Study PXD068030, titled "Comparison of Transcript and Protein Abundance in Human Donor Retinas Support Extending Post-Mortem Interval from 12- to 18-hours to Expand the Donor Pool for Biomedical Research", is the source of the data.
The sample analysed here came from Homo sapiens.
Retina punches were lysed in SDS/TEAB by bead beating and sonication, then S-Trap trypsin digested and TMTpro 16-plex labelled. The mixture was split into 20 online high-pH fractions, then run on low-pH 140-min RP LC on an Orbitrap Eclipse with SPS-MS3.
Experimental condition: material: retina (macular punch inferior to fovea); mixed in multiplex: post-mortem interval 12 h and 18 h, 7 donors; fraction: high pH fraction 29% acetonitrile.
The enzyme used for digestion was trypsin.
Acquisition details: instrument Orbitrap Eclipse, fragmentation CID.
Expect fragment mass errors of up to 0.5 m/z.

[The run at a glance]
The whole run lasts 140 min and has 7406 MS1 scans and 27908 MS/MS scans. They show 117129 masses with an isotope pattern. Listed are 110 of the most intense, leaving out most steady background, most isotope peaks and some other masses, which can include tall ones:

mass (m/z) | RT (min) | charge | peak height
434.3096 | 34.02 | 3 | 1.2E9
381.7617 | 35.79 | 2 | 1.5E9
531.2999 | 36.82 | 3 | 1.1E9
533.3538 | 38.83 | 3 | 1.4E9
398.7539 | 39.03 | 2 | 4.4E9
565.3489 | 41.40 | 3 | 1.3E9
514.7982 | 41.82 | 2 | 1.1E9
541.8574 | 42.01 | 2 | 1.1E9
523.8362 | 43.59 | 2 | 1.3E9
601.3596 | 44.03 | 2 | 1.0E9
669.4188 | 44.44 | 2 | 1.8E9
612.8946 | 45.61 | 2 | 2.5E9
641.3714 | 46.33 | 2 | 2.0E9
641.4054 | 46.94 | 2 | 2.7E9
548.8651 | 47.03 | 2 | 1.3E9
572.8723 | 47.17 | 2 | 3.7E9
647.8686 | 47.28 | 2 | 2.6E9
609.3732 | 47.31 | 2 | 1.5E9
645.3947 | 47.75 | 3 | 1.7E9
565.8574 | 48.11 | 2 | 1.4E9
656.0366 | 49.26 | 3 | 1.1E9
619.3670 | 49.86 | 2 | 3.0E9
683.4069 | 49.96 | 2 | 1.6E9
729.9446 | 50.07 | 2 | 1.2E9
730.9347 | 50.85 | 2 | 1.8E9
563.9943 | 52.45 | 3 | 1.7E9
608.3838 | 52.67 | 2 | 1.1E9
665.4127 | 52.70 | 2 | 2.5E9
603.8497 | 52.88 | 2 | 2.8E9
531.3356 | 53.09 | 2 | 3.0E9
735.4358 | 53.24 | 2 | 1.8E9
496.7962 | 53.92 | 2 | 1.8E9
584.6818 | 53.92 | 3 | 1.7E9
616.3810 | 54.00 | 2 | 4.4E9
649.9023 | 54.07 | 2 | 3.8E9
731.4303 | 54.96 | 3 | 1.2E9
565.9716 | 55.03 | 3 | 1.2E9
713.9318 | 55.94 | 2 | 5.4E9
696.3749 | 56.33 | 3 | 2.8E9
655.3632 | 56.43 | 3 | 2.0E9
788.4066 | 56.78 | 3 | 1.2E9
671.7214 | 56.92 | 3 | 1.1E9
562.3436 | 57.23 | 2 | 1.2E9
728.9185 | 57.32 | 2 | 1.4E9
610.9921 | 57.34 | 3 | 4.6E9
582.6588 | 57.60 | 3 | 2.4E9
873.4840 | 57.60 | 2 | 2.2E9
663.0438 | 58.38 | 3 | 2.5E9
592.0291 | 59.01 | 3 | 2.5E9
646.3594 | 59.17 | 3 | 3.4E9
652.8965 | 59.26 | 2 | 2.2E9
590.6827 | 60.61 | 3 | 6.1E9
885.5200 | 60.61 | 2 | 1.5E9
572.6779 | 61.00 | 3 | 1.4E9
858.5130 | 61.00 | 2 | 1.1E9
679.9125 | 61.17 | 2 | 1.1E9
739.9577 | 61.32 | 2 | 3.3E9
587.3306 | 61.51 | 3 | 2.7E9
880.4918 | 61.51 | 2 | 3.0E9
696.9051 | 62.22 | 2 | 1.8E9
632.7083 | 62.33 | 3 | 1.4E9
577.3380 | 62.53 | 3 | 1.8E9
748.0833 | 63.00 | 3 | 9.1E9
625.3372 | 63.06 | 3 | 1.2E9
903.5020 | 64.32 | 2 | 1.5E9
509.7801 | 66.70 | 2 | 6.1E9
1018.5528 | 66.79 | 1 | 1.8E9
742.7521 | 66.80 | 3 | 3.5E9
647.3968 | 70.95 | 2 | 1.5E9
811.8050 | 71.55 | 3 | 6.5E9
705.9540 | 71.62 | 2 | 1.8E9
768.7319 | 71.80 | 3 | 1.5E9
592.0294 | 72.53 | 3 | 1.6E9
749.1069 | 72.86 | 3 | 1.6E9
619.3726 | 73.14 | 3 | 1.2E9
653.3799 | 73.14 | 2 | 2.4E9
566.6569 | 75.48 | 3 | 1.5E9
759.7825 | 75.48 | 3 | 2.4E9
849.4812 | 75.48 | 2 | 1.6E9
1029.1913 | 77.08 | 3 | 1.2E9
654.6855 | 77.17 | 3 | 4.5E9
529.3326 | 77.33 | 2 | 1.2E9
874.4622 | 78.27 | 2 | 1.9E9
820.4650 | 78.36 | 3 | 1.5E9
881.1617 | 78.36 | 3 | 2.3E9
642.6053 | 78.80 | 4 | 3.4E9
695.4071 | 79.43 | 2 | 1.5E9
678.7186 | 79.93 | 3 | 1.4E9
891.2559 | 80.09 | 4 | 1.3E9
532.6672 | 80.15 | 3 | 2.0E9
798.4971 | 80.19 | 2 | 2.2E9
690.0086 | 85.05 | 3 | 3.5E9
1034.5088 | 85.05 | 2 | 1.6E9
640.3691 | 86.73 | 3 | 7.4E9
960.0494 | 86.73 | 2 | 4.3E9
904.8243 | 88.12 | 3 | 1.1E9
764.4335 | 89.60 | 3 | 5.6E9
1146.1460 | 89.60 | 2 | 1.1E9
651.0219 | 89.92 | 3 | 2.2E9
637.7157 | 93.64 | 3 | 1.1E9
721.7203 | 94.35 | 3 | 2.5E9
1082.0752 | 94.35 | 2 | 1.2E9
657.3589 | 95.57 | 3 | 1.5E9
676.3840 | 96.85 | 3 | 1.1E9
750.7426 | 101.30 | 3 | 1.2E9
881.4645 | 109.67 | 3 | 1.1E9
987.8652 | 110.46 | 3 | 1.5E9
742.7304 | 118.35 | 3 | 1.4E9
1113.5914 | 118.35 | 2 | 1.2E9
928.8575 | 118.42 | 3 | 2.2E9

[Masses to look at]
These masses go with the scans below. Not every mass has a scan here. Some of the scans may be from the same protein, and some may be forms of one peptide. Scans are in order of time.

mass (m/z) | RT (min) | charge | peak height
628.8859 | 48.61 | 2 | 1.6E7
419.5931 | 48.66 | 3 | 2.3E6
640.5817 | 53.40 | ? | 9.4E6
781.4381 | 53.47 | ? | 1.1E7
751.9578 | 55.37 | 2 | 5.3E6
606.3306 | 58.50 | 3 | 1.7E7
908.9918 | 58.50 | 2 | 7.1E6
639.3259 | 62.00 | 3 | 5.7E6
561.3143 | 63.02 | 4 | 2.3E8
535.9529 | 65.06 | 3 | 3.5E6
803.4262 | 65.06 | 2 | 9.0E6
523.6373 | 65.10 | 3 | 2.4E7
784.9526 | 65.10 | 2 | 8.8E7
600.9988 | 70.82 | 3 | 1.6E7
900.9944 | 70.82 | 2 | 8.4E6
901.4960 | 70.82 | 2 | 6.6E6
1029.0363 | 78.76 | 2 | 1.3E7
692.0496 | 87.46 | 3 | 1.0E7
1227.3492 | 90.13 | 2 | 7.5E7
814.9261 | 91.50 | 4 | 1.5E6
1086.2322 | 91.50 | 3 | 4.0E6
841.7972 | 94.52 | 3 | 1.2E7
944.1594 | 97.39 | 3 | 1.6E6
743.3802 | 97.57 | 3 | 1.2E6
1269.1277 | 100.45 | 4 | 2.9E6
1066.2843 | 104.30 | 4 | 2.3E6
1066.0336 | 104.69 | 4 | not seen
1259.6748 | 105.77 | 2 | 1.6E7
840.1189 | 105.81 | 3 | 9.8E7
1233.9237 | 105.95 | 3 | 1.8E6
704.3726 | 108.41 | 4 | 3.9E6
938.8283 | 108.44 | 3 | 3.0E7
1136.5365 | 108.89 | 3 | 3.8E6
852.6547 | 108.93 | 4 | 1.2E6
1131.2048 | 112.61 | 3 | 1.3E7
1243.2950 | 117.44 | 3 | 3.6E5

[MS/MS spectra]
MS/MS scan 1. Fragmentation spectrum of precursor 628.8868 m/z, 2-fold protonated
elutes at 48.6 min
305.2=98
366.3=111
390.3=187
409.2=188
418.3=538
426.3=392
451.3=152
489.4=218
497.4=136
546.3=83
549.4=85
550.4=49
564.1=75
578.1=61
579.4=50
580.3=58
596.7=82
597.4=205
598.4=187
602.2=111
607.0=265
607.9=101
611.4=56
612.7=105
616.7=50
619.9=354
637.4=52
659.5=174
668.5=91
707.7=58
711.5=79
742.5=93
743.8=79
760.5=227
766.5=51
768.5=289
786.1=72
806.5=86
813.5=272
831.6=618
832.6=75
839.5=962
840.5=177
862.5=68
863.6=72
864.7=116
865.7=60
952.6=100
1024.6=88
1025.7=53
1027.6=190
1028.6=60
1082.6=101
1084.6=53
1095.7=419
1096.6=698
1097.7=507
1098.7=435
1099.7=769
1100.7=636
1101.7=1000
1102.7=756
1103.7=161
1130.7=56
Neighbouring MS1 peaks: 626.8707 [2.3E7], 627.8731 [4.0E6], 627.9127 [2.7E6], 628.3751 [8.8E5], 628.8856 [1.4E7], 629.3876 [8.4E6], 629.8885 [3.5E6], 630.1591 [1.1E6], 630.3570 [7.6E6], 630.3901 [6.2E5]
Sequence: [TMTpro]-IAGLTAPPGR (confident)
From: Succinate--CoA ligase [ADP/GDP-forming] subunit alpha, mitochondrial (SUCLG1, P53597)
Peak annotations: a1 = 390.3, y4-NH3 = 409.2, b1 = 418.3, y4 = 426.3, b2 = 489.4, y5 = 497.4, b3 = 546.3, y6-H2O = 580.3, p-H2O++ = 619.9, b4 = 659.5, y7 = 711.5, b5-H2O = 742.5, b5 = 760.5, y8 = 768.5, b6-H2O = 813.5, b6 = 831.6, b6 M+1 = 832.6, y9 = 839.5, y9 M+1 = 840.5, b8 = 1025.7, b9 = 1082.6

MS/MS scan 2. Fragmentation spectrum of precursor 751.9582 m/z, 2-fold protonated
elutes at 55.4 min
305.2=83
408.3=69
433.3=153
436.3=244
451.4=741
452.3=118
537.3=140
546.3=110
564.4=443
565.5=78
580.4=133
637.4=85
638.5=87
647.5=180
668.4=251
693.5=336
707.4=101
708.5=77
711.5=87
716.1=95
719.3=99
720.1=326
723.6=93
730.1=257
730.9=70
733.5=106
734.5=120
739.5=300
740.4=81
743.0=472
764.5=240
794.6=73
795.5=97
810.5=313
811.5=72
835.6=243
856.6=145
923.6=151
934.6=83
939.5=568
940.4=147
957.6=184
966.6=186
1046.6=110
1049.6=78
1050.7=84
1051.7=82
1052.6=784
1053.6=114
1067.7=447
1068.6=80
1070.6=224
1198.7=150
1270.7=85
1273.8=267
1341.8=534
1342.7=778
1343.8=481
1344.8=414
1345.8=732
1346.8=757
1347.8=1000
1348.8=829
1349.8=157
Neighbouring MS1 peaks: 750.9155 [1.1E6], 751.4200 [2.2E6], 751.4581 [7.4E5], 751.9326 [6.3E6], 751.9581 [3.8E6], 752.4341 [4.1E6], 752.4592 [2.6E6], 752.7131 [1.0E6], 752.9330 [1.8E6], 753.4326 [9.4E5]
Sequence: [TMTpro]-QLTYLEK[TMTpro] (confident)
From: Protein tyrosine phosphatase type IVA 3 (PTP4A3, O75365)
Peak annotations: b1 = 433.3, y1 = 451.4, y1 M+1 = 452.3, b2 = 546.3, y2 = 580.4, b3 = 647.5, y3 = 693.5, p-H2O++ = 743.0, b4 = 810.5, b4 M+1 = 811.5, y4 = 856.6, b5 = 923.6, y5 = 957.6, b6 = 1052.6, y6 = 1070.6

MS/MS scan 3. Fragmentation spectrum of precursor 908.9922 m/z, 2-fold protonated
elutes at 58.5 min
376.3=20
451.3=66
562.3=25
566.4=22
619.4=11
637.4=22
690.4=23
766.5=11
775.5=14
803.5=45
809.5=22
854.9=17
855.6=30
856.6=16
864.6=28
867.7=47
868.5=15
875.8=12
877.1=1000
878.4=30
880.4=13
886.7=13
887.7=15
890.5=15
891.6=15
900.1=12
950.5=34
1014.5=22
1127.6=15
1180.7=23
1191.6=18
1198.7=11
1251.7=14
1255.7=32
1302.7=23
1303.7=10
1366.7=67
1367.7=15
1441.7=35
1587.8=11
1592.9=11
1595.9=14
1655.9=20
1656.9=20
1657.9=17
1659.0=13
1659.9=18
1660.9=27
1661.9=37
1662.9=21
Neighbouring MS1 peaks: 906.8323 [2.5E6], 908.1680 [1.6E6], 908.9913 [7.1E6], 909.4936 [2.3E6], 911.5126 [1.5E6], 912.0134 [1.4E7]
Sequence: [TMTpro]-AWGAIM[Oxidation]TEADK[TMTpro] (confident)
From: Protein kinase C and casein kinase substrate in neurons protein 1 (PACSIN1, Q9BY11)
Peak annotations: b1 = 376.3, y1 = 451.3, b2 = 562.3, y2 = 566.4, y3 = 637.4, b4 = 690.4, y4 = 766.5, b5 = 803.5, b6 = 950.5, y6 = 1014.5, b9 = 1251.7, y9 = 1255.7, b10 = 1366.7, b10 M+1 = 1367.7, y10 = 1441.7

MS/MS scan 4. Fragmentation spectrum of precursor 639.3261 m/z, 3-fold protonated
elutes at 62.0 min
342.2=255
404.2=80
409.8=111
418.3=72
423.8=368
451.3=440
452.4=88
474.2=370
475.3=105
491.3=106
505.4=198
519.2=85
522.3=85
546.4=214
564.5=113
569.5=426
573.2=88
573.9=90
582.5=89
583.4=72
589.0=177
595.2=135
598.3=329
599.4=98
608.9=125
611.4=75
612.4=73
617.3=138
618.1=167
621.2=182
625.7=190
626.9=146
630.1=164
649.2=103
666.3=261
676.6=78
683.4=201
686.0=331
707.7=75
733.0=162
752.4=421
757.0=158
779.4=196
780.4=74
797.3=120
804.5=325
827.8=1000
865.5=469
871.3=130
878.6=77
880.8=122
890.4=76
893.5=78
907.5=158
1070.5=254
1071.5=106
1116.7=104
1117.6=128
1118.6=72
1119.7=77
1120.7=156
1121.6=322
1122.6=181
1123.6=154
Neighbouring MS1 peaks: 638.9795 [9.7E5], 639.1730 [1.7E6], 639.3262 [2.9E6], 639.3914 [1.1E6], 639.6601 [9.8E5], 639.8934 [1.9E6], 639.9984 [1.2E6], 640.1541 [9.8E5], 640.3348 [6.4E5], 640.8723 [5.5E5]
Sequence: [TMTpro]-IQHYYQLFDNDR (confident)
From: Nuclear transport factor 2 (NUTF2, P61970)
Peak annotations: b3++ = 342.2, y3 = 404.2, b1 = 418.3, b4++ = 423.8, b5++ = 505.4, y4 = 519.2, b2 = 546.4, b6++ = 569.5, y5-NH3 = 649.2, y5 = 666.3, b3 = 683.4, y10++ = 686.0, b9++ = 757.0, y6 = 779.4, y6 M+1 = 780.4, y7-NH3 = 890.4, y7 = 907.5, y8 = 1070.5, y8 M+1 = 1071.5, b6-H2O = 1119.7

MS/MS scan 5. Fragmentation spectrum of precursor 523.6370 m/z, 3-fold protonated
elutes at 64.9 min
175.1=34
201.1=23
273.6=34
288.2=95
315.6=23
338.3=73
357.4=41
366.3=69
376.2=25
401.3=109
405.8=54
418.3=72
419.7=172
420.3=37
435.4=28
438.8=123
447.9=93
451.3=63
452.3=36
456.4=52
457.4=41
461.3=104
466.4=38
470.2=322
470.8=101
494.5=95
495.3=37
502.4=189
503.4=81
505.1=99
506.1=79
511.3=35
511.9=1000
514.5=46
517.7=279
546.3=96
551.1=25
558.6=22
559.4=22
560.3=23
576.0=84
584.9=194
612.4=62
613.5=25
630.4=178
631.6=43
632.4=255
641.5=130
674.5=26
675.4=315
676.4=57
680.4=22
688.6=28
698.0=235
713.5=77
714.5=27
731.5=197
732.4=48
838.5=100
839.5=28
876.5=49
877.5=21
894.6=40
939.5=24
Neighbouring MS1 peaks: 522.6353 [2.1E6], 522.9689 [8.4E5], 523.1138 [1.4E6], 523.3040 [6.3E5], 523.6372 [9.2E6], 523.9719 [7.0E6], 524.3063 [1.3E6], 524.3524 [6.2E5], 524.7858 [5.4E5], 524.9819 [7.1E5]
Sequence: [TMTpro]-LQEYTQTILR (confident)
From: Calretinin (CALB2, P22676)
Peak annotations: y1 = 175.1, y3++ = 201.1, y2 = 288.2, y6++ = 366.3, y3 = 401.3, b1 = 418.3, y7-H2O++ = 438.8, y7++ = 447.9, b5-H2O++ = 461.3, b5++ = 470.2, y4 = 502.4, y4 M+1 = 503.4, y8++ = 511.9, p-H2O+++ = 517.7, b2 = 546.3, b7-H2O++ = 576.0, b7++ = 584.9, y5-H2O = 612.4, y5-H2O M+1 = 613.5, y5 = 630.4, y5 M+1 = 631.6, b8-H2O++ = 632.4, b8++ = 641.5, b3 = 675.4, b3 M+1 = 676.4, b9++ = 698.0, y6-H2O = 713.5, y6-H2O M+1 = 714.5, y6 = 731.5, y6 M+1 = 732.4, b4 = 838.5, b4 M+1 = 839.5, y7-H2O = 876.5, y7-H2O M+1 = 877.5, y7 = 894.6, b5 = 939.5

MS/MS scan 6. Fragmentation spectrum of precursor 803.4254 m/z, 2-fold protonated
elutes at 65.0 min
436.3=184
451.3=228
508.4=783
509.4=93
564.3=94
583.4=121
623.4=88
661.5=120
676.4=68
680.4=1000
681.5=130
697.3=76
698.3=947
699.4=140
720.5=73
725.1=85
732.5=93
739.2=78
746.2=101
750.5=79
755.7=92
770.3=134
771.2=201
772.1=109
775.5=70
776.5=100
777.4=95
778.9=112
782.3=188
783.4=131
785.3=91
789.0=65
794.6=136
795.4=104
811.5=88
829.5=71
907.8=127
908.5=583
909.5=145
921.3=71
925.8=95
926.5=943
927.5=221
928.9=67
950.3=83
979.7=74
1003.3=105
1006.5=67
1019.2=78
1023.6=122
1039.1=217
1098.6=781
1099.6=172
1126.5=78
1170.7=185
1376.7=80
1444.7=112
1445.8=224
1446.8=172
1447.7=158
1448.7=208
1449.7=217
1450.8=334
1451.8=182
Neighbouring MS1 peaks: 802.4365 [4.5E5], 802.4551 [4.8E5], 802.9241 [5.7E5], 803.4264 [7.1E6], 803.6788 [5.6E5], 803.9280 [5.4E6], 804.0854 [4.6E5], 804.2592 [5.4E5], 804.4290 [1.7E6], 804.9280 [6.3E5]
Sequence: [TMTpro]-MFDLN[Deamidated]GDGK[TMTpro] (confident)
From: Calretinin (CALB2, P22676)
Peak annotations: b1 = 436.3, y1 = 451.3, y2 = 508.4, y2 M+1 = 509.4, b2 = 583.4, y3 = 623.4, y4 = 680.4, y4 M+1 = 681.5, b3 = 698.3, b3 M+1 = 699.4, p-H2O++ = 794.6, b4 = 811.5, y6 = 908.5, y6 M+1 = 909.5, b5 = 926.5, b5 M+1 = 927.5, y7-NH3 = 1006.5, y7 = 1023.6, b7 = 1098.6, b7 M+1 = 1099.6, y8 = 1170.7

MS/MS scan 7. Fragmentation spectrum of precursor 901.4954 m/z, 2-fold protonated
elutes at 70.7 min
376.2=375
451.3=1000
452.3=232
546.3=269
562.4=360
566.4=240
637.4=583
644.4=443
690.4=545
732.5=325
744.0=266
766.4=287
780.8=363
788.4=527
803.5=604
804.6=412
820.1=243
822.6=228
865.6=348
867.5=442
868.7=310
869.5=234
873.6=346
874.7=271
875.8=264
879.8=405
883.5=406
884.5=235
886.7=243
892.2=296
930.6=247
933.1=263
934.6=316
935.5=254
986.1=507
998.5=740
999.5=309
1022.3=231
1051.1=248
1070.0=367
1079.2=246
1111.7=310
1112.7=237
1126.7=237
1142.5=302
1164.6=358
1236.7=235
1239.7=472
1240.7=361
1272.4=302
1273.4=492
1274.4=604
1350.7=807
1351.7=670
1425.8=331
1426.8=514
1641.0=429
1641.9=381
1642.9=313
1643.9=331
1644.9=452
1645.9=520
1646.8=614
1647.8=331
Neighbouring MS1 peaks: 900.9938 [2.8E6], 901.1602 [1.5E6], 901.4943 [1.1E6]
Sequence: [TMTpro]-AWGAIMTEADK[TMTpro] isolated at M+1 (confident)
From: Protein kinase C and casein kinase substrate in neurons protein 1 (PACSIN1, Q9BY11)
Peak annotations: b1 = 376.2, y1 = 451.3, y1 M+1 = 452.3, b2 = 562.4, y2 = 566.4, y3 = 637.4, b4 = 690.4, y4 = 766.4, b5 = 803.5, y5 = 867.5, y5 M+1 = 868.7, p-H2O++ = 892.2, b6 = 934.6, y6 = 998.5, y6 M+1 = 999.5, y7 = 1111.7, y7 M+1 = 1112.7, b8 = 1164.6, y9 = 1239.7, y9 M+1 = 1240.7, b10 = 1350.7, b10 M+1 = 1351.7, y10 = 1425.8

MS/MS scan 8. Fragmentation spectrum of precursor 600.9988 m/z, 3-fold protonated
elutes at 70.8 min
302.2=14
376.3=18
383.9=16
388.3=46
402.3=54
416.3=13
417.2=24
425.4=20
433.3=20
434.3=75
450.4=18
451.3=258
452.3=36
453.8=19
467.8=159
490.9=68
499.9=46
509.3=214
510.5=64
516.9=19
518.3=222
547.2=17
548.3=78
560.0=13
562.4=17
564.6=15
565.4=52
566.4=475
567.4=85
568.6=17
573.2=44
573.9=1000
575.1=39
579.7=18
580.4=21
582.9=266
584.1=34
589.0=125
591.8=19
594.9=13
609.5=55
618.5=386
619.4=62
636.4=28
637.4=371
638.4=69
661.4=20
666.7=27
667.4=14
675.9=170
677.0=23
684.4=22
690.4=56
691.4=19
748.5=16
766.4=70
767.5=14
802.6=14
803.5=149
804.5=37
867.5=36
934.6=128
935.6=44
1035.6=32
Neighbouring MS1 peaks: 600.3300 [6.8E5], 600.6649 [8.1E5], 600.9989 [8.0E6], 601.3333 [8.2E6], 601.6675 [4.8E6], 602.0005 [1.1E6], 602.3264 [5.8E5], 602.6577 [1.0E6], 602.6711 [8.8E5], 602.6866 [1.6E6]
Compared with scan 3, the neutral mass is about 16.00 Da lighter. Recurring here: that scan's b4, b5, y1, y2, y3 and y4. Moved by the same mass: scan 3's b6 to 934.6.
Sequence: [TMTpro]-AWGAIMTEADK[TMTpro] (confident)
From: Protein kinase C and casein kinase substrate in neurons protein 1 (PACSIN1, Q9BY11)
Peak annotations: b5++ = 402.3, y1 = 451.3, y1 M+1 = 452.3, b6++ = 467.8, y6++ = 499.9, b7-H2O++ = 509.3, b7++ = 518.3, y2 = 566.4, y2 M+1 = 567.4, b8-H2O++ = 573.9, b8++ or y8-H2O++ = 582.9, b9-H2O++ = 609.5, b9++ = 618.5, y3 = 637.4, y3 M+1 = 638.4, b10++ = 675.9, b4 = 690.4, b4 M+1 = 691.4, y4 = 766.4, y4 M+1 = 767.5, b5 = 803.5, b5 M+1 = 804.5, y5 = 867.5, b6 = 934.6, b6 M+1 = 935.6, b7 = 1035.6

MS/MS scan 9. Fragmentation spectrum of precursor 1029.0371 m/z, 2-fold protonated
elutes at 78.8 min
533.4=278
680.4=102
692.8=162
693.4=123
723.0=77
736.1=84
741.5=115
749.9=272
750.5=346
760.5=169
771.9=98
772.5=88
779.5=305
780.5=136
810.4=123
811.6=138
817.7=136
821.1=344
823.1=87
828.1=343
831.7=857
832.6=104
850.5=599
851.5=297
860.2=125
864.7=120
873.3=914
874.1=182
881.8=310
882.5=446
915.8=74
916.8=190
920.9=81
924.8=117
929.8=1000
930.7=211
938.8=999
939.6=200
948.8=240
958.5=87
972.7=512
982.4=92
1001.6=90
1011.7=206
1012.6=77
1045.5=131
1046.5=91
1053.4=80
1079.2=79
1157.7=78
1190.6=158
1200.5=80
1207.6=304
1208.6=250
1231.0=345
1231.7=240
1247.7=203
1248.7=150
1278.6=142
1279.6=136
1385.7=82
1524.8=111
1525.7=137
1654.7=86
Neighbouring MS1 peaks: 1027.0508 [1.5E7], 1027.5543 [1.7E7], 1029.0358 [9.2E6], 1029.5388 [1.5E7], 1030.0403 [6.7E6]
Sequence: [TMTpro]-LDFVAPATGAHNYTLY (confident)
From: U5 small nuclear ribonucleoprotein 200 kDa helicase (SNRNP200, O75643)
Peak annotations: b2 = 533.4, b3 = 680.4, b12++ = 749.9, b4 = 779.5, b4 M+1 = 780.5, y6 = 810.4, b13++ = 831.7, b5 = 850.5, b5 M+1 = 851.5, b15++ = 938.8, y11 = 1207.6, y11 M+1 = 1208.6, b10 = 1247.7, b10 M+1 = 1248.7, y12 = 1278.6, y12 M+1 = 1279.6, y14 = 1524.8

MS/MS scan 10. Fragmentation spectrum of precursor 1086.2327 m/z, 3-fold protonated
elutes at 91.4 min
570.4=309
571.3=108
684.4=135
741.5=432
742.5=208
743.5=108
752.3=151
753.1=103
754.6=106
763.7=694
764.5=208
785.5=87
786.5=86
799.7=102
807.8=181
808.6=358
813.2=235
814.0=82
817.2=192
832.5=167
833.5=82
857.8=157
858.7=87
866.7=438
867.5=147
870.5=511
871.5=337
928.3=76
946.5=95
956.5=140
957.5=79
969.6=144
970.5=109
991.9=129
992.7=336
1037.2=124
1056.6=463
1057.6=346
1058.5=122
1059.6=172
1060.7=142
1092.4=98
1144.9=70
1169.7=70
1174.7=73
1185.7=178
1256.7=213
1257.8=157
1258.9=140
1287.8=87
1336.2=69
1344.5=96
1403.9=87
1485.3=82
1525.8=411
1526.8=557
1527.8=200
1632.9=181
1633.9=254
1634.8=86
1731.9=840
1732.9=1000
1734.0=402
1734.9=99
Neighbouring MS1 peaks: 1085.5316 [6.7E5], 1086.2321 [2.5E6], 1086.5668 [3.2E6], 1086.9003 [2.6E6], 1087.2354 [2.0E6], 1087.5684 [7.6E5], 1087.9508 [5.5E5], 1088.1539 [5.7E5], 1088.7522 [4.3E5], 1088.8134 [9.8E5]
Sequence: [TMTpro]-LDLWNLNNDTEVPTASISVEGNPALNR (confident)
From: Isoform 2B of Cytoplasmic dynein 1 intermediate chain 2 (DYNC1I2, Q13409-2) (or a close relative)
Peak annotations: y5 = 570.4, y5 M+1 = 571.3, y6 = 684.4, y7 = 741.5, y7 M+1 = 742.5, y15-H2O++ = 754.6, y15++ = 763.7, y16++ = 813.2, b4 = 832.5, b4 M+1 = 833.5, b12++ = 866.7, y8 = 870.5, y8 M+1 = 871.5, y18++ = 928.3, b5 = 946.5, b14-H2O++ = 956.5, y9 = 969.6, y9 M+1 = 970.5, y10 = 1056.6, y10 M+1 = 1057.6, b6 = 1059.6, b6 M+1 = 1060.7, b18++ = 1144.9, y11 = 1169.7, y12 = 1256.7, y12 M+1 = 1257.8, b8 = 1287.8, b22++ = 1344.5, y15 = 1525.8, b11 = 1632.9, b12 = 1731.9, b12 M+1 = 1732.9

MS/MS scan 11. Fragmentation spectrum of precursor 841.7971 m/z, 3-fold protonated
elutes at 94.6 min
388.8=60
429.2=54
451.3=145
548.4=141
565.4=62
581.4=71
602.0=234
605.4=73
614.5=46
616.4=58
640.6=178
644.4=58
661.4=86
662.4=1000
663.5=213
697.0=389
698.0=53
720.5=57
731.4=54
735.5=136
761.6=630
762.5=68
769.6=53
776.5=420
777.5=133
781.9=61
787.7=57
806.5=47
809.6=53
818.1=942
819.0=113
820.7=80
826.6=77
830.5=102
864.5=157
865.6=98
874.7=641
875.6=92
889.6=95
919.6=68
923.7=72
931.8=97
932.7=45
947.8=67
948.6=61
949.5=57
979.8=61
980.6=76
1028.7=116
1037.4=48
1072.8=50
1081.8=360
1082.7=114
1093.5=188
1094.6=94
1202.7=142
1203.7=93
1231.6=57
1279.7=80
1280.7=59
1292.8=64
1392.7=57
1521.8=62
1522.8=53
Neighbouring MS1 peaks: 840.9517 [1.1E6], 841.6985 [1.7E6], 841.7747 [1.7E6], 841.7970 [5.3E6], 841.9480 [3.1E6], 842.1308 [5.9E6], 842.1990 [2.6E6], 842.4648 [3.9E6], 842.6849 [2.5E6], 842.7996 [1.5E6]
Sequence: [TMTpro]-IQDPDGYWIEILNPNK[TMTpro] (confident)
From: Lactoylglutathione lyase (GLO1, Q04760)
Peak annotations: y4++ = 388.8, y1 = 451.3, y2-NH3 = 548.4, y2 = 565.4, b8++ = 640.6, b3 = 661.4, y3 = 662.4, y3 M+1 = 663.5, b9++ = 697.0, b10++ = 761.6, y4 = 776.5, y4 M+1 = 777.5, b11++ = 818.1, b12++ = 874.7, y5 = 889.6, b13++ or y13++ = 931.8, b7 = 1093.5, b7 M+1 = 1094.6, b8 = 1279.7, b8 M+1 = 1280.7, b9 = 1392.7, b10 = 1521.8, b10 M+1 = 1522.8

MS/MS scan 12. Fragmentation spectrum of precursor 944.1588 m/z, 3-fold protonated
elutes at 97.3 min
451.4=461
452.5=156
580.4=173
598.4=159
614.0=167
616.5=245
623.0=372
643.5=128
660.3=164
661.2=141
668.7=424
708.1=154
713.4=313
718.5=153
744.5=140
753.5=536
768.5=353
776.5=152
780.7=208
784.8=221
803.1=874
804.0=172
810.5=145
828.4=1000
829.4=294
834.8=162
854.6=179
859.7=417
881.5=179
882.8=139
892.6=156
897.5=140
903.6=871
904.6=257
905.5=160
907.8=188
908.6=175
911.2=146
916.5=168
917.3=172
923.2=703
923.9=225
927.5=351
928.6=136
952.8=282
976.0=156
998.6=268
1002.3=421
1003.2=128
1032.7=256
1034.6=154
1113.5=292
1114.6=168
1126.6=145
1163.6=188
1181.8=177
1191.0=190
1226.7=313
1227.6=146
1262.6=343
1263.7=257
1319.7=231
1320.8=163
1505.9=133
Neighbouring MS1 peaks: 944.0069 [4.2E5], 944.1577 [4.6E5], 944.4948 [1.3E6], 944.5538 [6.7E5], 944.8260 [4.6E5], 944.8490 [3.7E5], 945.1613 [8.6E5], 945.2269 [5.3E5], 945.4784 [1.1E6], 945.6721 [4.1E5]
Sequence: [TMTpro]-VLVC[Carbamidomethyl]GGDGTVGWVLDAVDDM[Oxidation]K[TMTpro] (confident)
From: Diacylglycerol kinase epsilon (DGKE, P52429)
Peak annotations: y1 = 451.4, y1 M+1 = 452.5, y2-H2O = 580.4, y2 = 598.4, y8++ = 614.0, b3 = 616.5, b10-H2O++ = 623.0, b11++ = 660.3, y3 = 713.4, b12-H2O++ = 744.5, b12++ = 753.5, b4 = 776.5, y11++ = 784.8, b13++ = 803.1, y4-H2O = 810.5, y4 = 828.4, y4 M+1 = 829.4, y12++ = 834.8, b14++ = 859.7, b15++ = 917.3, y5 = 927.5, y5 M+1 = 928.6, b16++ = 952.8, y6 = 998.6, b17++ = 1002.3, a8 = 1034.6, y7 = 1113.5, y7 M+1 = 1114.6, b9 = 1163.6, b20-H2O++ = 1181.8, y8 = 1226.7, y8 M+1 = 1227.6, b10 = 1262.6, b10 M+1 = 1263.7, b11 = 1319.7, b11 M+1 = 1320.8, b12 = 1505.9

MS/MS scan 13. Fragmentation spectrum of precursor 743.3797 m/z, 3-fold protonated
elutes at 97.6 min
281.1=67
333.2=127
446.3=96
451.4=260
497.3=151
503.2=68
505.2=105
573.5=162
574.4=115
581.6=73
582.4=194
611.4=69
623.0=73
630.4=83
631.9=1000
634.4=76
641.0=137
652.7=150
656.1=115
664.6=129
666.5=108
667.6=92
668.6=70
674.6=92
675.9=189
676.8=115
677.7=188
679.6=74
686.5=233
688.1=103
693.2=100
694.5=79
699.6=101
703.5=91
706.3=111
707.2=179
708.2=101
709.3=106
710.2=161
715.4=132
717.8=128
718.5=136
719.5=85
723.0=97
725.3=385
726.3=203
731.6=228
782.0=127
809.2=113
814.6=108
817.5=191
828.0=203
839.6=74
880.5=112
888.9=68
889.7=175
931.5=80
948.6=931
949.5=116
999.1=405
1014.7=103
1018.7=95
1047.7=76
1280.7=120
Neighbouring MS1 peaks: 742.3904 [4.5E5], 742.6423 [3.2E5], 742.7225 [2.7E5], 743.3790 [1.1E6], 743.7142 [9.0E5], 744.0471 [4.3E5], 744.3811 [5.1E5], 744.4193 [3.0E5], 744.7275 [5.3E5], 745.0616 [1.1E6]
Sequence: [TMTpro]-DMLSELSTVMNEQITGR (confident)
From: Dedicator of cytokinesis protein 10 (DOCK10, Q96BY6)
Peak annotations: y3 = 333.2, y4 = 446.3, b8-H2O++ = 582.4, b9-H2O++ = 631.9, b9++ = 641.0, b3 = 664.6, y6-NH3 = 686.5, y6 = 703.5, b10++ = 706.3, y7 = 817.5, b12++ = 828.0, y15++ = 839.6, b5 = 880.5, y8-NH3 = 931.5, y8 or b14++ = 948.6, b15++ = 999.1, b16-H2O++ = 1018.7, y9 = 1047.7, b9 = 1280.7

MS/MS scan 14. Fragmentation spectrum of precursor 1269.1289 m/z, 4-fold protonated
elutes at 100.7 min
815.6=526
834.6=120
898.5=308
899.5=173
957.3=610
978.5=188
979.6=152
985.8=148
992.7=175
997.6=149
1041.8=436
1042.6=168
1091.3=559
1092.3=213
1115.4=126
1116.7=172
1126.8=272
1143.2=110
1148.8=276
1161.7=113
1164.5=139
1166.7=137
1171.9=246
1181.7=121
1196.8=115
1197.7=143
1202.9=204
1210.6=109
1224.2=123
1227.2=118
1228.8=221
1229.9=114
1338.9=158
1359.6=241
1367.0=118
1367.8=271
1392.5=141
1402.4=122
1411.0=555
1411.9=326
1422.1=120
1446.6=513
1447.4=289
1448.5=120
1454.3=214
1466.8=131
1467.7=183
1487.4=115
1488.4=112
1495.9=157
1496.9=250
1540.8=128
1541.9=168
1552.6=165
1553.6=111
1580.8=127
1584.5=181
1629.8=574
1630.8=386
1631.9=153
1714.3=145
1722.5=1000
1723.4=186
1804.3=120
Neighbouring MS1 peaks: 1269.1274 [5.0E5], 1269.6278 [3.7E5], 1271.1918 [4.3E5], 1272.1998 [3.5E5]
Sequence: [TMTpro]-VVSC[Carbamidomethyl]LDWSSQYPELLVASYNNNEDAPHEPDGVALVWNM[Oxidation]K[TMTpro] isolated at M+2 (likely); alternatively [TMTpro]-VVSC[Carbamidomethyl]LDWSSQYPELLVASYN[Deamidated]NNEDAPHEPDGVALVWNM[Oxidation]K[TMTpro] isolated at M+1 (unlikely); alternatively [TMTpro]-VVSC[Carbamidomethyl]LDWSSQYPELLVASYNNN[Deamidated]EDAPHEPDGVALVWNM[Oxidation]K[TMTpro] isolated at M+1 (unlikely); alternatively [TMTpro]-VVSC[Carbamidomethyl]LDWSSQYPELLVASYNN[Deamidated]NEDAPHEPDGVALVWNM[Oxidation]K[TMTpro] isolated at M+1 (unlikely)
From: Isoform 2B of Cytoplasmic dynein 1 intermediate chain 2 (DYNC1I2, Q13409-2) (or a close relative)
Peak annotations (first sequence): b11++ = 815.6, y4 = 898.5, y4 M+1 = 899.5, y14++ = 957.3, b6 = 978.5, y15++ = 992.7, y5 = 997.6, b15++ = 1041.8, b16++ = 1091.3, b7 = 1164.5, y18++ = 1171.9, y7 = 1181.7, y29+++ = 1202.9, y19++ = 1228.8, b9 = 1338.9, y22++ = 1411.0, y23++ = 1446.6, b10 = 1466.8, y24++ = 1495.9, y25++ = 1552.6, b11 = 1629.8, b11 M+1 = 1630.8

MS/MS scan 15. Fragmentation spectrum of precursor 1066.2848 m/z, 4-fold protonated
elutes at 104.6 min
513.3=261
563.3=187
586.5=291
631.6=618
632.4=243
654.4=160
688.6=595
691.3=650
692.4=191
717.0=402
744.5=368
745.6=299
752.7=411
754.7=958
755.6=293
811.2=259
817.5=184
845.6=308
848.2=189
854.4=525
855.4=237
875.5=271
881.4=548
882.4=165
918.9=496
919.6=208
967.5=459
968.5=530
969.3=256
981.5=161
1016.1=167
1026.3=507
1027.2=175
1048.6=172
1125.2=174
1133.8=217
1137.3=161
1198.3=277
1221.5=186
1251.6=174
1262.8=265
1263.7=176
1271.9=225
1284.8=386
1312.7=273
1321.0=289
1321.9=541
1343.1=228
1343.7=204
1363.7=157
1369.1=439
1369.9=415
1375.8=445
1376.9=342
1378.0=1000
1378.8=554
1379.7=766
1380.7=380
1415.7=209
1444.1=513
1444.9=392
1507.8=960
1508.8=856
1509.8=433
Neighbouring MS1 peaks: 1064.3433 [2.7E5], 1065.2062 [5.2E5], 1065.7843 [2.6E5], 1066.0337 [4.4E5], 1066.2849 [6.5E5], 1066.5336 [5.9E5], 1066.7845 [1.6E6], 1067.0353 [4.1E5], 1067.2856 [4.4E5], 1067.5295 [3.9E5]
Sequence: [TMTpro]-NVILTSGC[Carbamidomethyl]IIGAC[Carbamidomethyl]C[Carbamidomethyl]NLNTFEVIPENTVIYGADC[Carbamidomethyl]LR isolated at M+1 (probable)
From: Dynactin subunit 6 (DCTN6, O00399)
Peak annotations: y4 = 563.3, y6 = 691.3, y6 M+1 = 692.4, b4 = 744.5, b5 = 845.6, y7 = 854.4, y7 M+1 = 855.4, y8 = 967.5, y9-H2O = 1048.6, b18++ = 1133.8, b19-H2O++ = 1198.3, b9 = 1262.8, b9 M+1 = 1263.7, b20++ = 1271.9, b21++ = 1321.0, b10 = 1375.8, b10 M+1 = 1376.9, b22++ = 1378.0, y23++ = 1379.7, y25++ = 1444.1, y13 = 1507.8, y13 M+1 = 1508.8

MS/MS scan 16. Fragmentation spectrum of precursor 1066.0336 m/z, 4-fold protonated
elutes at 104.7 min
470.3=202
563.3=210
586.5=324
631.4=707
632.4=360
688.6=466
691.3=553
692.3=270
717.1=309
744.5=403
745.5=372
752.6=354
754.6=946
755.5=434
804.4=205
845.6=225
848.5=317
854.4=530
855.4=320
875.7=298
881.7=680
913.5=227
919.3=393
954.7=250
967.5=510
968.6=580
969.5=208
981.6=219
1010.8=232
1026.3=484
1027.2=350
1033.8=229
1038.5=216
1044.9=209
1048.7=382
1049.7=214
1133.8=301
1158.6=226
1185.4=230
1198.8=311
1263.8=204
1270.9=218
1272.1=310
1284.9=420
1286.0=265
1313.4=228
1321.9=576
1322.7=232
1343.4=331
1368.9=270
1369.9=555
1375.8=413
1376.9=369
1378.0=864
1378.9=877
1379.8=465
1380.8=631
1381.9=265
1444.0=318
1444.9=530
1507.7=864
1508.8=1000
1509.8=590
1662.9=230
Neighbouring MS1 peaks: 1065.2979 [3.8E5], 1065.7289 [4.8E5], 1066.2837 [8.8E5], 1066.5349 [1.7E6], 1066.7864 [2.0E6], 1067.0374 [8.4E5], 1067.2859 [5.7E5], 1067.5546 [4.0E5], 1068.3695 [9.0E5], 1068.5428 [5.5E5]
Sequence: [TMTpro]-NVILTSGC[Carbamidomethyl]IIGAC[Carbamidomethyl]C[Carbamidomethyl]NLNTFEVIPENTVIYGADC[Carbamidomethyl]LR (probable)
From: Dynactin subunit 6 (DCTN6, O00399)
Peak annotations: y4 = 563.3, b3 = 631.4, b3 M+1 = 632.4, y6 = 691.3, y6 M+1 = 692.3, b4 = 744.5, y13++ = 754.6, b5 = 845.6, y7 = 854.4, y7 M+1 = 855.4, y8 = 967.5, b18++ = 1133.8, b20++ = 1272.1, b22-H2O++ = 1368.9, b10 = 1375.8, b10 M+1 = 1376.9, b22++ = 1378.0, y25++ = 1444.0, y13 = 1507.7, y13 M+1 = 1508.8

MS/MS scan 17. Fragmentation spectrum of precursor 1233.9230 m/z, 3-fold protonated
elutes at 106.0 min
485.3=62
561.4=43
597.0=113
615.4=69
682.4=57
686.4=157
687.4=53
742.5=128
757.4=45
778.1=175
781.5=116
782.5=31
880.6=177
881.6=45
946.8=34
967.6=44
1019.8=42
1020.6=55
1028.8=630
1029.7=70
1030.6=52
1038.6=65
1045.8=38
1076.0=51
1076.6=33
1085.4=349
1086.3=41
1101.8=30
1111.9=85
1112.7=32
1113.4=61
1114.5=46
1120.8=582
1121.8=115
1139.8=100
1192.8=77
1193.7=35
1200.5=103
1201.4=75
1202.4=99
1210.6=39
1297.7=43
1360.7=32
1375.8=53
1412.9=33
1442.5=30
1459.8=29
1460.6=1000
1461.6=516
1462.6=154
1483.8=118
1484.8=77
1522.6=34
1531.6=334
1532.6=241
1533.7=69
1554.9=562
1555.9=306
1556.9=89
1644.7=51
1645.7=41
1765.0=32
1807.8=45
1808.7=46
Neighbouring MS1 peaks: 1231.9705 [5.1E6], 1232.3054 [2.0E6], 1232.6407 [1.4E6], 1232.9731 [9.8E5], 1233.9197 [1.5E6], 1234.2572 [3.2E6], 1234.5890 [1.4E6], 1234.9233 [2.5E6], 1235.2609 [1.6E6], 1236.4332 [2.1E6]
Sequence: [TMTpro]-YTIVVSATASDAAPLQYLAPYSGC[Trioxidation]SM[Oxidation]GEYFR (likely)
From: ATP synthase F(1) complex subunit alpha, mitochondrial (ATP5F1A, P25705), if the peptide is right
Peak annotations: y3 = 485.3, b3 = 682.4, b12++ = 742.5, b13++ = 778.1, b4 = 781.5, b4 M+1 = 782.5, b5 = 880.6, b5 M+1 = 881.6, b6 = 967.6, b7-H2O = 1020.6, b17++ = 1028.8, b7 = 1038.6, b18++ = 1085.4, b19-H2O++ = 1111.9, y9 = 1113.4, y9 M+1 = 1114.5, b19++ = 1120.8, b8 = 1139.8, b9-H2O = 1192.8, b9-H2O M+1 = 1193.7, y10 = 1200.5, y10 M+1 = 1201.4, y21++ = 1202.4, b9 = 1210.6, b10 = 1297.7, b11 = 1412.9, y12-H2O = 1442.5, y12 = 1460.6, y12 M+1 = 1461.6, b12 = 1483.8, b12 M+1 = 1484.8, y13 = 1531.6, y13 M+1 = 1532.6, b13 = 1554.9, b13 M+1 = 1555.9, y14 = 1644.7, y14 M+1 = 1645.7, b15 = 1765.0, y15 = 1807.8, y15 M+1 = 1808.7

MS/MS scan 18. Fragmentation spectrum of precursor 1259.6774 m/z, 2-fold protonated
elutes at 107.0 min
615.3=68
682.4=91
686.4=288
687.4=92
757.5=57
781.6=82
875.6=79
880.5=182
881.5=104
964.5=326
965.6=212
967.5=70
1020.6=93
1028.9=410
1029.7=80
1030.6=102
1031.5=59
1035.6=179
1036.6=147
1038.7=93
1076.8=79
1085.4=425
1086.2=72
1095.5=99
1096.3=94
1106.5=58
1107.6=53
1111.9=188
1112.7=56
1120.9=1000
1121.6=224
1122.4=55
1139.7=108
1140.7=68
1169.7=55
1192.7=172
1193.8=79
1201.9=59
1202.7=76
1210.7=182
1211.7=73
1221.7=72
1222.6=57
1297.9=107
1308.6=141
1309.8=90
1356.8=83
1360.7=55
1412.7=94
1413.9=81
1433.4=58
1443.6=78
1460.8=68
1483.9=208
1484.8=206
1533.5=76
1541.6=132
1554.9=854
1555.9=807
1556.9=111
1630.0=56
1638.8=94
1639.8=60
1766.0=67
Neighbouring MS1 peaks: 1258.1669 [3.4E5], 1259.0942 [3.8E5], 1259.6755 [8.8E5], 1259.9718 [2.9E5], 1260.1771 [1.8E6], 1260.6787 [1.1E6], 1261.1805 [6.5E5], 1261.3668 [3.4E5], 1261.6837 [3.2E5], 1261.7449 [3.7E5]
Sequence: [TMTpro]-YTIVVSATASDAAPLQYLAPY (confident)
From: ATP synthase F(1) complex subunit alpha, mitochondrial (ATP5F1A, P25705)
Peak annotations: b3 = 682.4, b4 = 781.6, b5 = 880.5, b5 M+1 = 881.5, y8 = 964.5, y8 M+1 = 965.6, b6 = 967.5, b7-H2O = 1020.6, y9 = 1035.6, y9 M+1 = 1036.6, b7 = 1038.7, y10 = 1106.5, b8-H2O = 1121.6, b8-H2O M+1 = 1122.4, b8 = 1139.7, b8 M+1 = 1140.7, b9-H2O = 1192.7, b9-H2O M+1 = 1193.8, b9 = 1210.7, b9 M+1 = 1211.7, y11 = 1221.7, y11 M+1 = 1222.6, b10 = 1297.9, y12 = 1308.6, y12 M+1 = 1309.8, b11 = 1412.7, b11 M+1 = 1413.9, b12 = 1483.9, b12 M+1 = 1484.8, b13 = 1554.9, b13 M+1 = 1555.9, y16 = 1638.8, y16 M+1 = 1639.8

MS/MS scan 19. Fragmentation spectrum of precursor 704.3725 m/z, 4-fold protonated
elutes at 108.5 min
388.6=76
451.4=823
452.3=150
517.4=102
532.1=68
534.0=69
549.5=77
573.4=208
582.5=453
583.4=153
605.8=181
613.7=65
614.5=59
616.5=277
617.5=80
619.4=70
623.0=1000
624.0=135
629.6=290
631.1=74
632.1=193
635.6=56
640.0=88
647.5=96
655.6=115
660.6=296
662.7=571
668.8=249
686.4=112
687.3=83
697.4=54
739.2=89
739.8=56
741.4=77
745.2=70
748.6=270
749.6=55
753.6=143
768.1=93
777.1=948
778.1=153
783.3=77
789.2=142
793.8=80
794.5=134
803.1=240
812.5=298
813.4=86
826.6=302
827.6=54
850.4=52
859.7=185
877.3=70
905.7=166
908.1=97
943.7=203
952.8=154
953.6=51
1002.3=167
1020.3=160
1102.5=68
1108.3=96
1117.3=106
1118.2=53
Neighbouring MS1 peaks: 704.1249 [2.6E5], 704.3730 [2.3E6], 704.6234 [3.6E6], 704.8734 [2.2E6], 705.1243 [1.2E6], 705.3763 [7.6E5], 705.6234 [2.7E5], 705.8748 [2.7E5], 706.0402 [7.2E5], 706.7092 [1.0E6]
Compared with scan 12, the neutral mass is about 15.99 Da lighter. Recurring here: scan 12's b3, b11++, b12++, b13++, b14++, b16++, b17++ and y1. Shifted by that mass, divided by the ion's charge: that scan's y2 to 582.5, y3 to 697.4, y4 to 812.5, y11++ to 777.1, y12++ to 826.6.
Sequence: [TMTpro]-VLVC[Carbamidomethyl]GGDGTVGWVLDAVDDMK[TMTpro] (confident)
From: Diacylglycerol kinase epsilon (DGKE, P52429)
Peak annotations: y1 = 451.4, y1 M+1 = 452.3, b2 = 517.4, y7++ = 549.5, y2 = 582.5, y2 M+1 = 583.4, b3 = 616.5, b3 M+1 = 617.5, b10-H2O++ = 623.0, b10++ = 632.1, y9++ = 655.6, b11++ = 660.6, y3 = 697.4, y10++ = 748.6, b12++ = 753.6, y11++ = 777.1, b13++ = 803.1, y4 = 812.5, y4 M+1 = 813.4, y12++ = 826.6, b14++ = 859.7, y13++ = 877.3, y14++ = 905.7, b15-H2O++ = 908.1, b16-H2O++ = 943.7, b16++ = 952.8, b17++ = 1002.3, y17++ = 1020.3, b19-H2O++ = 1108.3, b19++ = 1117.3

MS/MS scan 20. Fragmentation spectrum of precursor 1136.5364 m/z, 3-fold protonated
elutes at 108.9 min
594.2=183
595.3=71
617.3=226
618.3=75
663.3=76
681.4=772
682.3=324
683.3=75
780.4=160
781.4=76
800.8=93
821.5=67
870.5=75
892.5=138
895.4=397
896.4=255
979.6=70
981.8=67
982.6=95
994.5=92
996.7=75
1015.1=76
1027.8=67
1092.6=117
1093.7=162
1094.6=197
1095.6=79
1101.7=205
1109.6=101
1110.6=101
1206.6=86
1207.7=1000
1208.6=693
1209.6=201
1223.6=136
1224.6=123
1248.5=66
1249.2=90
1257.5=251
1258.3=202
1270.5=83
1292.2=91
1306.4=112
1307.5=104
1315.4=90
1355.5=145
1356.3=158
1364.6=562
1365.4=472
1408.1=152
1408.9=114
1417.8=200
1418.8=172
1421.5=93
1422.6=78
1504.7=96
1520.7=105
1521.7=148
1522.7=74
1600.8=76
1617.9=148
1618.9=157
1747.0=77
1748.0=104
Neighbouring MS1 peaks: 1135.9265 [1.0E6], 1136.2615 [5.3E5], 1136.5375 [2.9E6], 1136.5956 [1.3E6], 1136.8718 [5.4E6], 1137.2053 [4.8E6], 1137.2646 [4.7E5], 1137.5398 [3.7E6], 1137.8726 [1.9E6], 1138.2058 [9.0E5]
Sequence: [TMTpro]-LMSANASDLPLSIEC[Carbamidomethyl]FMNDVDVSGTM[Oxidation]NR (confident)
From: Heat shock 70 kDa protein 4 (HSPA4, P34932)
Peak annotations: y5 = 594.2, y5 M+1 = 595.3, y6-H2O = 663.3, y6 = 681.4, y6 M+1 = 682.3, y7 = 780.4, y7 M+1 = 781.4, b5 = 821.5, b6 = 892.5, y8 = 895.4, y8 M+1 = 896.4, b7 = 979.6, y9 = 994.5, b16++ = 1027.8, b8 = 1094.6, b8 M+1 = 1095.6, y10 = 1109.6, b9 or b19++ = 1207.7, y11 = 1223.6, y11 M+1 = 1224.6, b20++ = 1257.5, b22++ = 1364.6, b23++ = 1408.1, b11 = 1417.8, b11 M+1 = 1418.8, b12 = 1504.7, b13-NH3 = 1600.8, b13 = 1617.9, b13 M+1 = 1618.9, b14 = 1747.0, b14 M+1 = 1748.0

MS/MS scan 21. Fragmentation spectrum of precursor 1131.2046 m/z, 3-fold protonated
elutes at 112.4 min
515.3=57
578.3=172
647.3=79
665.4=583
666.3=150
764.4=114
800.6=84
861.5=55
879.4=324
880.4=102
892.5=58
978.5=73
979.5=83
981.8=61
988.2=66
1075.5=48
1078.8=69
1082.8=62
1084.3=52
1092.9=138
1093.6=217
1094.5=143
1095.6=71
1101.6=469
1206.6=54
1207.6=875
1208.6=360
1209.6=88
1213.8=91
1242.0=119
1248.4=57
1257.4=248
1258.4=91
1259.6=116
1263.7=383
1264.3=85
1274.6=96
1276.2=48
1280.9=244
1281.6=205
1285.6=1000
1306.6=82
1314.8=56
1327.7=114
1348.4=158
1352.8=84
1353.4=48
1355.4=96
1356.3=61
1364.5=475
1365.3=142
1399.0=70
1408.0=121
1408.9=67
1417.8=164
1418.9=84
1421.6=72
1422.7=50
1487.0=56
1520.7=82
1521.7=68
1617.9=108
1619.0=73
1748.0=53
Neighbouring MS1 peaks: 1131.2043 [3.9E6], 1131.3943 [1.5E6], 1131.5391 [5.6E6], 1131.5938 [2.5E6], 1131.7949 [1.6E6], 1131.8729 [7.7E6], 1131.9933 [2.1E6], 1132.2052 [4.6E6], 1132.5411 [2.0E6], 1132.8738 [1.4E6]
Compared with scan 20, this peptide measures about 16.00 Da lighter. The peaks in common include scan 20's b6, b7, b11, b13, b20++, b22++ and b23++. Moved by the same mass: scan 20's y5 to 578.3, y6 to 665.4, y7 to 764.4, y8 to 879.4, y9 to 978.5.
Sequence: [TMTpro]-LMSANASDLPLSIEC[Carbamidomethyl]FMNDVDVSGTMNR (probable)
From: Heat shock 70 kDa protein 4 (HSPA4, P34932)
Peak annotations: y5 = 578.3, y6-H2O = 647.3, y6 = 665.4, y6 M+1 = 666.3, y7 = 764.4, y8-H2O = 861.5, y8 = 879.4, y8 M+1 = 880.4, b6 = 892.5, y9 = 978.5, b7 = 979.5, y17++ = 988.2, y10-H2O = 1075.5, y19++ or b17++ = 1092.9, b20++ = 1257.4, y23++ = 1285.6, b21++ = 1314.8, b22-H2O++ = 1355.4, b22++ = 1364.5, b23++ = 1408.0, b11 = 1417.8, b11 M+1 = 1418.9, b13 = 1617.9, b13 M+1 = 1619.0

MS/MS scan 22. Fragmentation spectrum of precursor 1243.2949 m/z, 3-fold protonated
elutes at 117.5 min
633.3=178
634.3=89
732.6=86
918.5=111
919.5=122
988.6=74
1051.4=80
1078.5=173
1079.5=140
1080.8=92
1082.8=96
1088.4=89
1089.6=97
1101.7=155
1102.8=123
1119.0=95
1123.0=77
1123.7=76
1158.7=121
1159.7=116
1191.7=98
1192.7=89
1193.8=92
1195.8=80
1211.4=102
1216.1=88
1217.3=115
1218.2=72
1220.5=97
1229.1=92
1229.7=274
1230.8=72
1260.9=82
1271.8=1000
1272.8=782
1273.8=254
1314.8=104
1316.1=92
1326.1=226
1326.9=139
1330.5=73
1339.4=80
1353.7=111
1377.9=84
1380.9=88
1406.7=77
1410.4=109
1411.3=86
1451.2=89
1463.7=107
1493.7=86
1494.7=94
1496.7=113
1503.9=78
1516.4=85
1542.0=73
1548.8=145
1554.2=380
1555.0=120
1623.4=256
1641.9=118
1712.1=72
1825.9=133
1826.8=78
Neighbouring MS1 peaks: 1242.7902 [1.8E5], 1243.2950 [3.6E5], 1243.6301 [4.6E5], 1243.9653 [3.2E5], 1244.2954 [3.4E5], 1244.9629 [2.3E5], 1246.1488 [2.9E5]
Sequence: [TMTpro]-ILVQDDLGLPN[Deamidated]GLTFDAFSSQLC[Carbamidomethyl]WVDAGTNR (likely)
From: Nidogen-1 (NID1, P14543), if the peptide is right
Peak annotations: y6 = 633.3, y6 M+1 = 634.3, y8 = 918.5, b6 = 988.6, y9 = 1078.5, y9 M+1 = 1079.5, b7 = 1101.7, b7 M+1 = 1102.8, y20++ = 1123.0, b8 = 1158.7, y22++ = 1229.1, b9 = 1271.8, b9 M+1 = 1272.8, y12 = 1406.7, y13 = 1493.7, y13 M+1 = 1494.7

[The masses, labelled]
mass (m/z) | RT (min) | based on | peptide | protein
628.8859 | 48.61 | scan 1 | [TMTpro]-IAGLTAPPGR | SUCLG1
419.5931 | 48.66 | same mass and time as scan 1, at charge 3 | [TMTpro]-IAGLTAPPGR | SUCLG1
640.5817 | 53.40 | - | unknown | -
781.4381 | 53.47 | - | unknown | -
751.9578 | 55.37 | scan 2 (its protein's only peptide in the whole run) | [TMTpro]-QLTYLEK[TMTpro] | PTP4A3 (rests on one peptide)
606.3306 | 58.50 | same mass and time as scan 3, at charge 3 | [TMTpro]-AWGAIM[Oxidation]TEADK[TMTpro] | PACSIN1
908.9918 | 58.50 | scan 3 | [TMTpro]-AWGAIM[Oxidation]TEADK[TMTpro] | PACSIN1
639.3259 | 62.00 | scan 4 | [TMTpro]-IQHYYQLFDNDR | NUTF2
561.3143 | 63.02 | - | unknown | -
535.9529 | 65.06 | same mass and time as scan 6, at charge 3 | [TMTpro]-MFDLN[Deamidated]GDGK[TMTpro] | CALB2
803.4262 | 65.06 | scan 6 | [TMTpro]-MFDLN[Deamidated]GDGK[TMTpro] | CALB2
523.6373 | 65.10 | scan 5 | [TMTpro]-LQEYTQTILR | CALB2
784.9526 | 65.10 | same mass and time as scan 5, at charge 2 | [TMTpro]-LQEYTQTILR | CALB2
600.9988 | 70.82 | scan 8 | [TMTpro]-AWGAIMTEADK[TMTpro] | PACSIN1
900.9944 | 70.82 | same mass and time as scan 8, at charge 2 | [TMTpro]-AWGAIMTEADK[TMTpro] | PACSIN1
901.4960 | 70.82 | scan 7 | [TMTpro]-AWGAIMTEADK[TMTpro] isolated at M+1 | PACSIN1
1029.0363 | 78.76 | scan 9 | [TMTpro]-LDFVAPATGAHNYTLY | SNRNP200
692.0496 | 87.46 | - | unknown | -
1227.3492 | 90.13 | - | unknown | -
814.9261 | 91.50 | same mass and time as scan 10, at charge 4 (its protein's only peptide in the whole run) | [TMTpro]-LDLWNLNNDTEVPTASISVEGNPALNR | DYNC1I2 (or a close relative) (rests on one peptide)
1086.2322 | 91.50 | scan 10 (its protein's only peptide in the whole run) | [TMTpro]-LDLWNLNNDTEVPTASISVEGNPALNR | DYNC1I2 (or a close relative) (rests on one peptide)
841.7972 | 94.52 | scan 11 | [TMTpro]-IQDPDGYWIEILNPNK[TMTpro] | GLO1
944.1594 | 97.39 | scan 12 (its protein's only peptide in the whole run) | [TMTpro]-VLVC[Carbamidomethyl]GGDGTVGWVLDAVDDM[Oxidation]K[TMTpro] | DGKE (rests on one peptide)
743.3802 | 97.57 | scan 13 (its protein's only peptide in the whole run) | [TMTpro]-DMLSELSTVMNEQITGR | DOCK10 (rests on one peptide)
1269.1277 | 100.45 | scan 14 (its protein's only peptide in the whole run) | [TMTpro]-VVSC[Carbamidomethyl]LDWSSQYPELLVASYNNNEDAPHEPDGVALVWNM[Oxidation]K[TMTpro] isolated at M+2 (uncertain) | DYNC1I2 (or a close relative) (rests on one peptide)
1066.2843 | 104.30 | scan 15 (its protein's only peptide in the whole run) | [TMTpro]-NVILTSGC[Carbamidomethyl]IIGAC[Carbamidomethyl]C[Carbamidomethyl]NLNTFEVIPENTVIYGADC[Carbamidomethyl]LR isolated at M+1 | DCTN6 (rests on one peptide)
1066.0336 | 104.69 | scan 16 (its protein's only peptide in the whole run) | [TMTpro]-NVILTSGC[Carbamidomethyl]IIGAC[Carbamidomethyl]C[Carbamidomethyl]NLNTFEVIPENTVIYGADC[Carbamidomethyl]LR | DCTN6 (rests on one peptide)
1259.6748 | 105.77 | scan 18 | [TMTpro]-YTIVVSATASDAAPLQYLAPY | ATP5F1A
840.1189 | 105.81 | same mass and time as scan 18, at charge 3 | [TMTpro]-YTIVVSATASDAAPLQYLAPY | ATP5F1A
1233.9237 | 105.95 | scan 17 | [TMTpro]-YTIVVSATASDAAPLQYLAPYSGC[Trioxidation]SM[Oxidation]GEYFR (uncertain) | ATP5F1A, if the peptide is right
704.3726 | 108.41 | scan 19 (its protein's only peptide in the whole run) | [TMTpro]-VLVC[Carbamidomethyl]GGDGTVGWVLDAVDDMK[TMTpro] | DGKE (rests on one peptide)
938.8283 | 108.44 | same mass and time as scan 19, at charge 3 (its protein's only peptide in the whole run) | [TMTpro]-VLVC[Carbamidomethyl]GGDGTVGWVLDAVDDMK[TMTpro] | DGKE (rests on one peptide)
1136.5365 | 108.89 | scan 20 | [TMTpro]-LMSANASDLPLSIEC[Carbamidomethyl]FMNDVDVSGTM[Oxidation]NR | HSPA4
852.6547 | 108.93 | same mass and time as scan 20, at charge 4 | [TMTpro]-LMSANASDLPLSIEC[Carbamidomethyl]FMNDVDVSGTM[Oxidation]NR | HSPA4
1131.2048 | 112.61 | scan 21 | [TMTpro]-LMSANASDLPLSIEC[Carbamidomethyl]FMNDVDVSGTMNR | HSPA4
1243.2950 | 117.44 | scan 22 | [TMTpro]-ILVQDDLGLPN[Deamidated]GLTFDAFSSQLC[Carbamidomethyl]WVDAGTNR (uncertain) | NID1, if the peptide is right

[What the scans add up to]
- Scans 5 and 6: 2 peptides of Calretinin (CALB2, P22676). These scans cover residues 152-170 of its 271 residues.
- Scans 10 and 14: 2 peptides of Isoform 2B of Cytoplasmic dynein 1 intermediate chain 2 (DYNC1I2, Q13409-2). These scans cover residues 275-313 and 543-569 of its 632 residues. Each could also come from a close relative.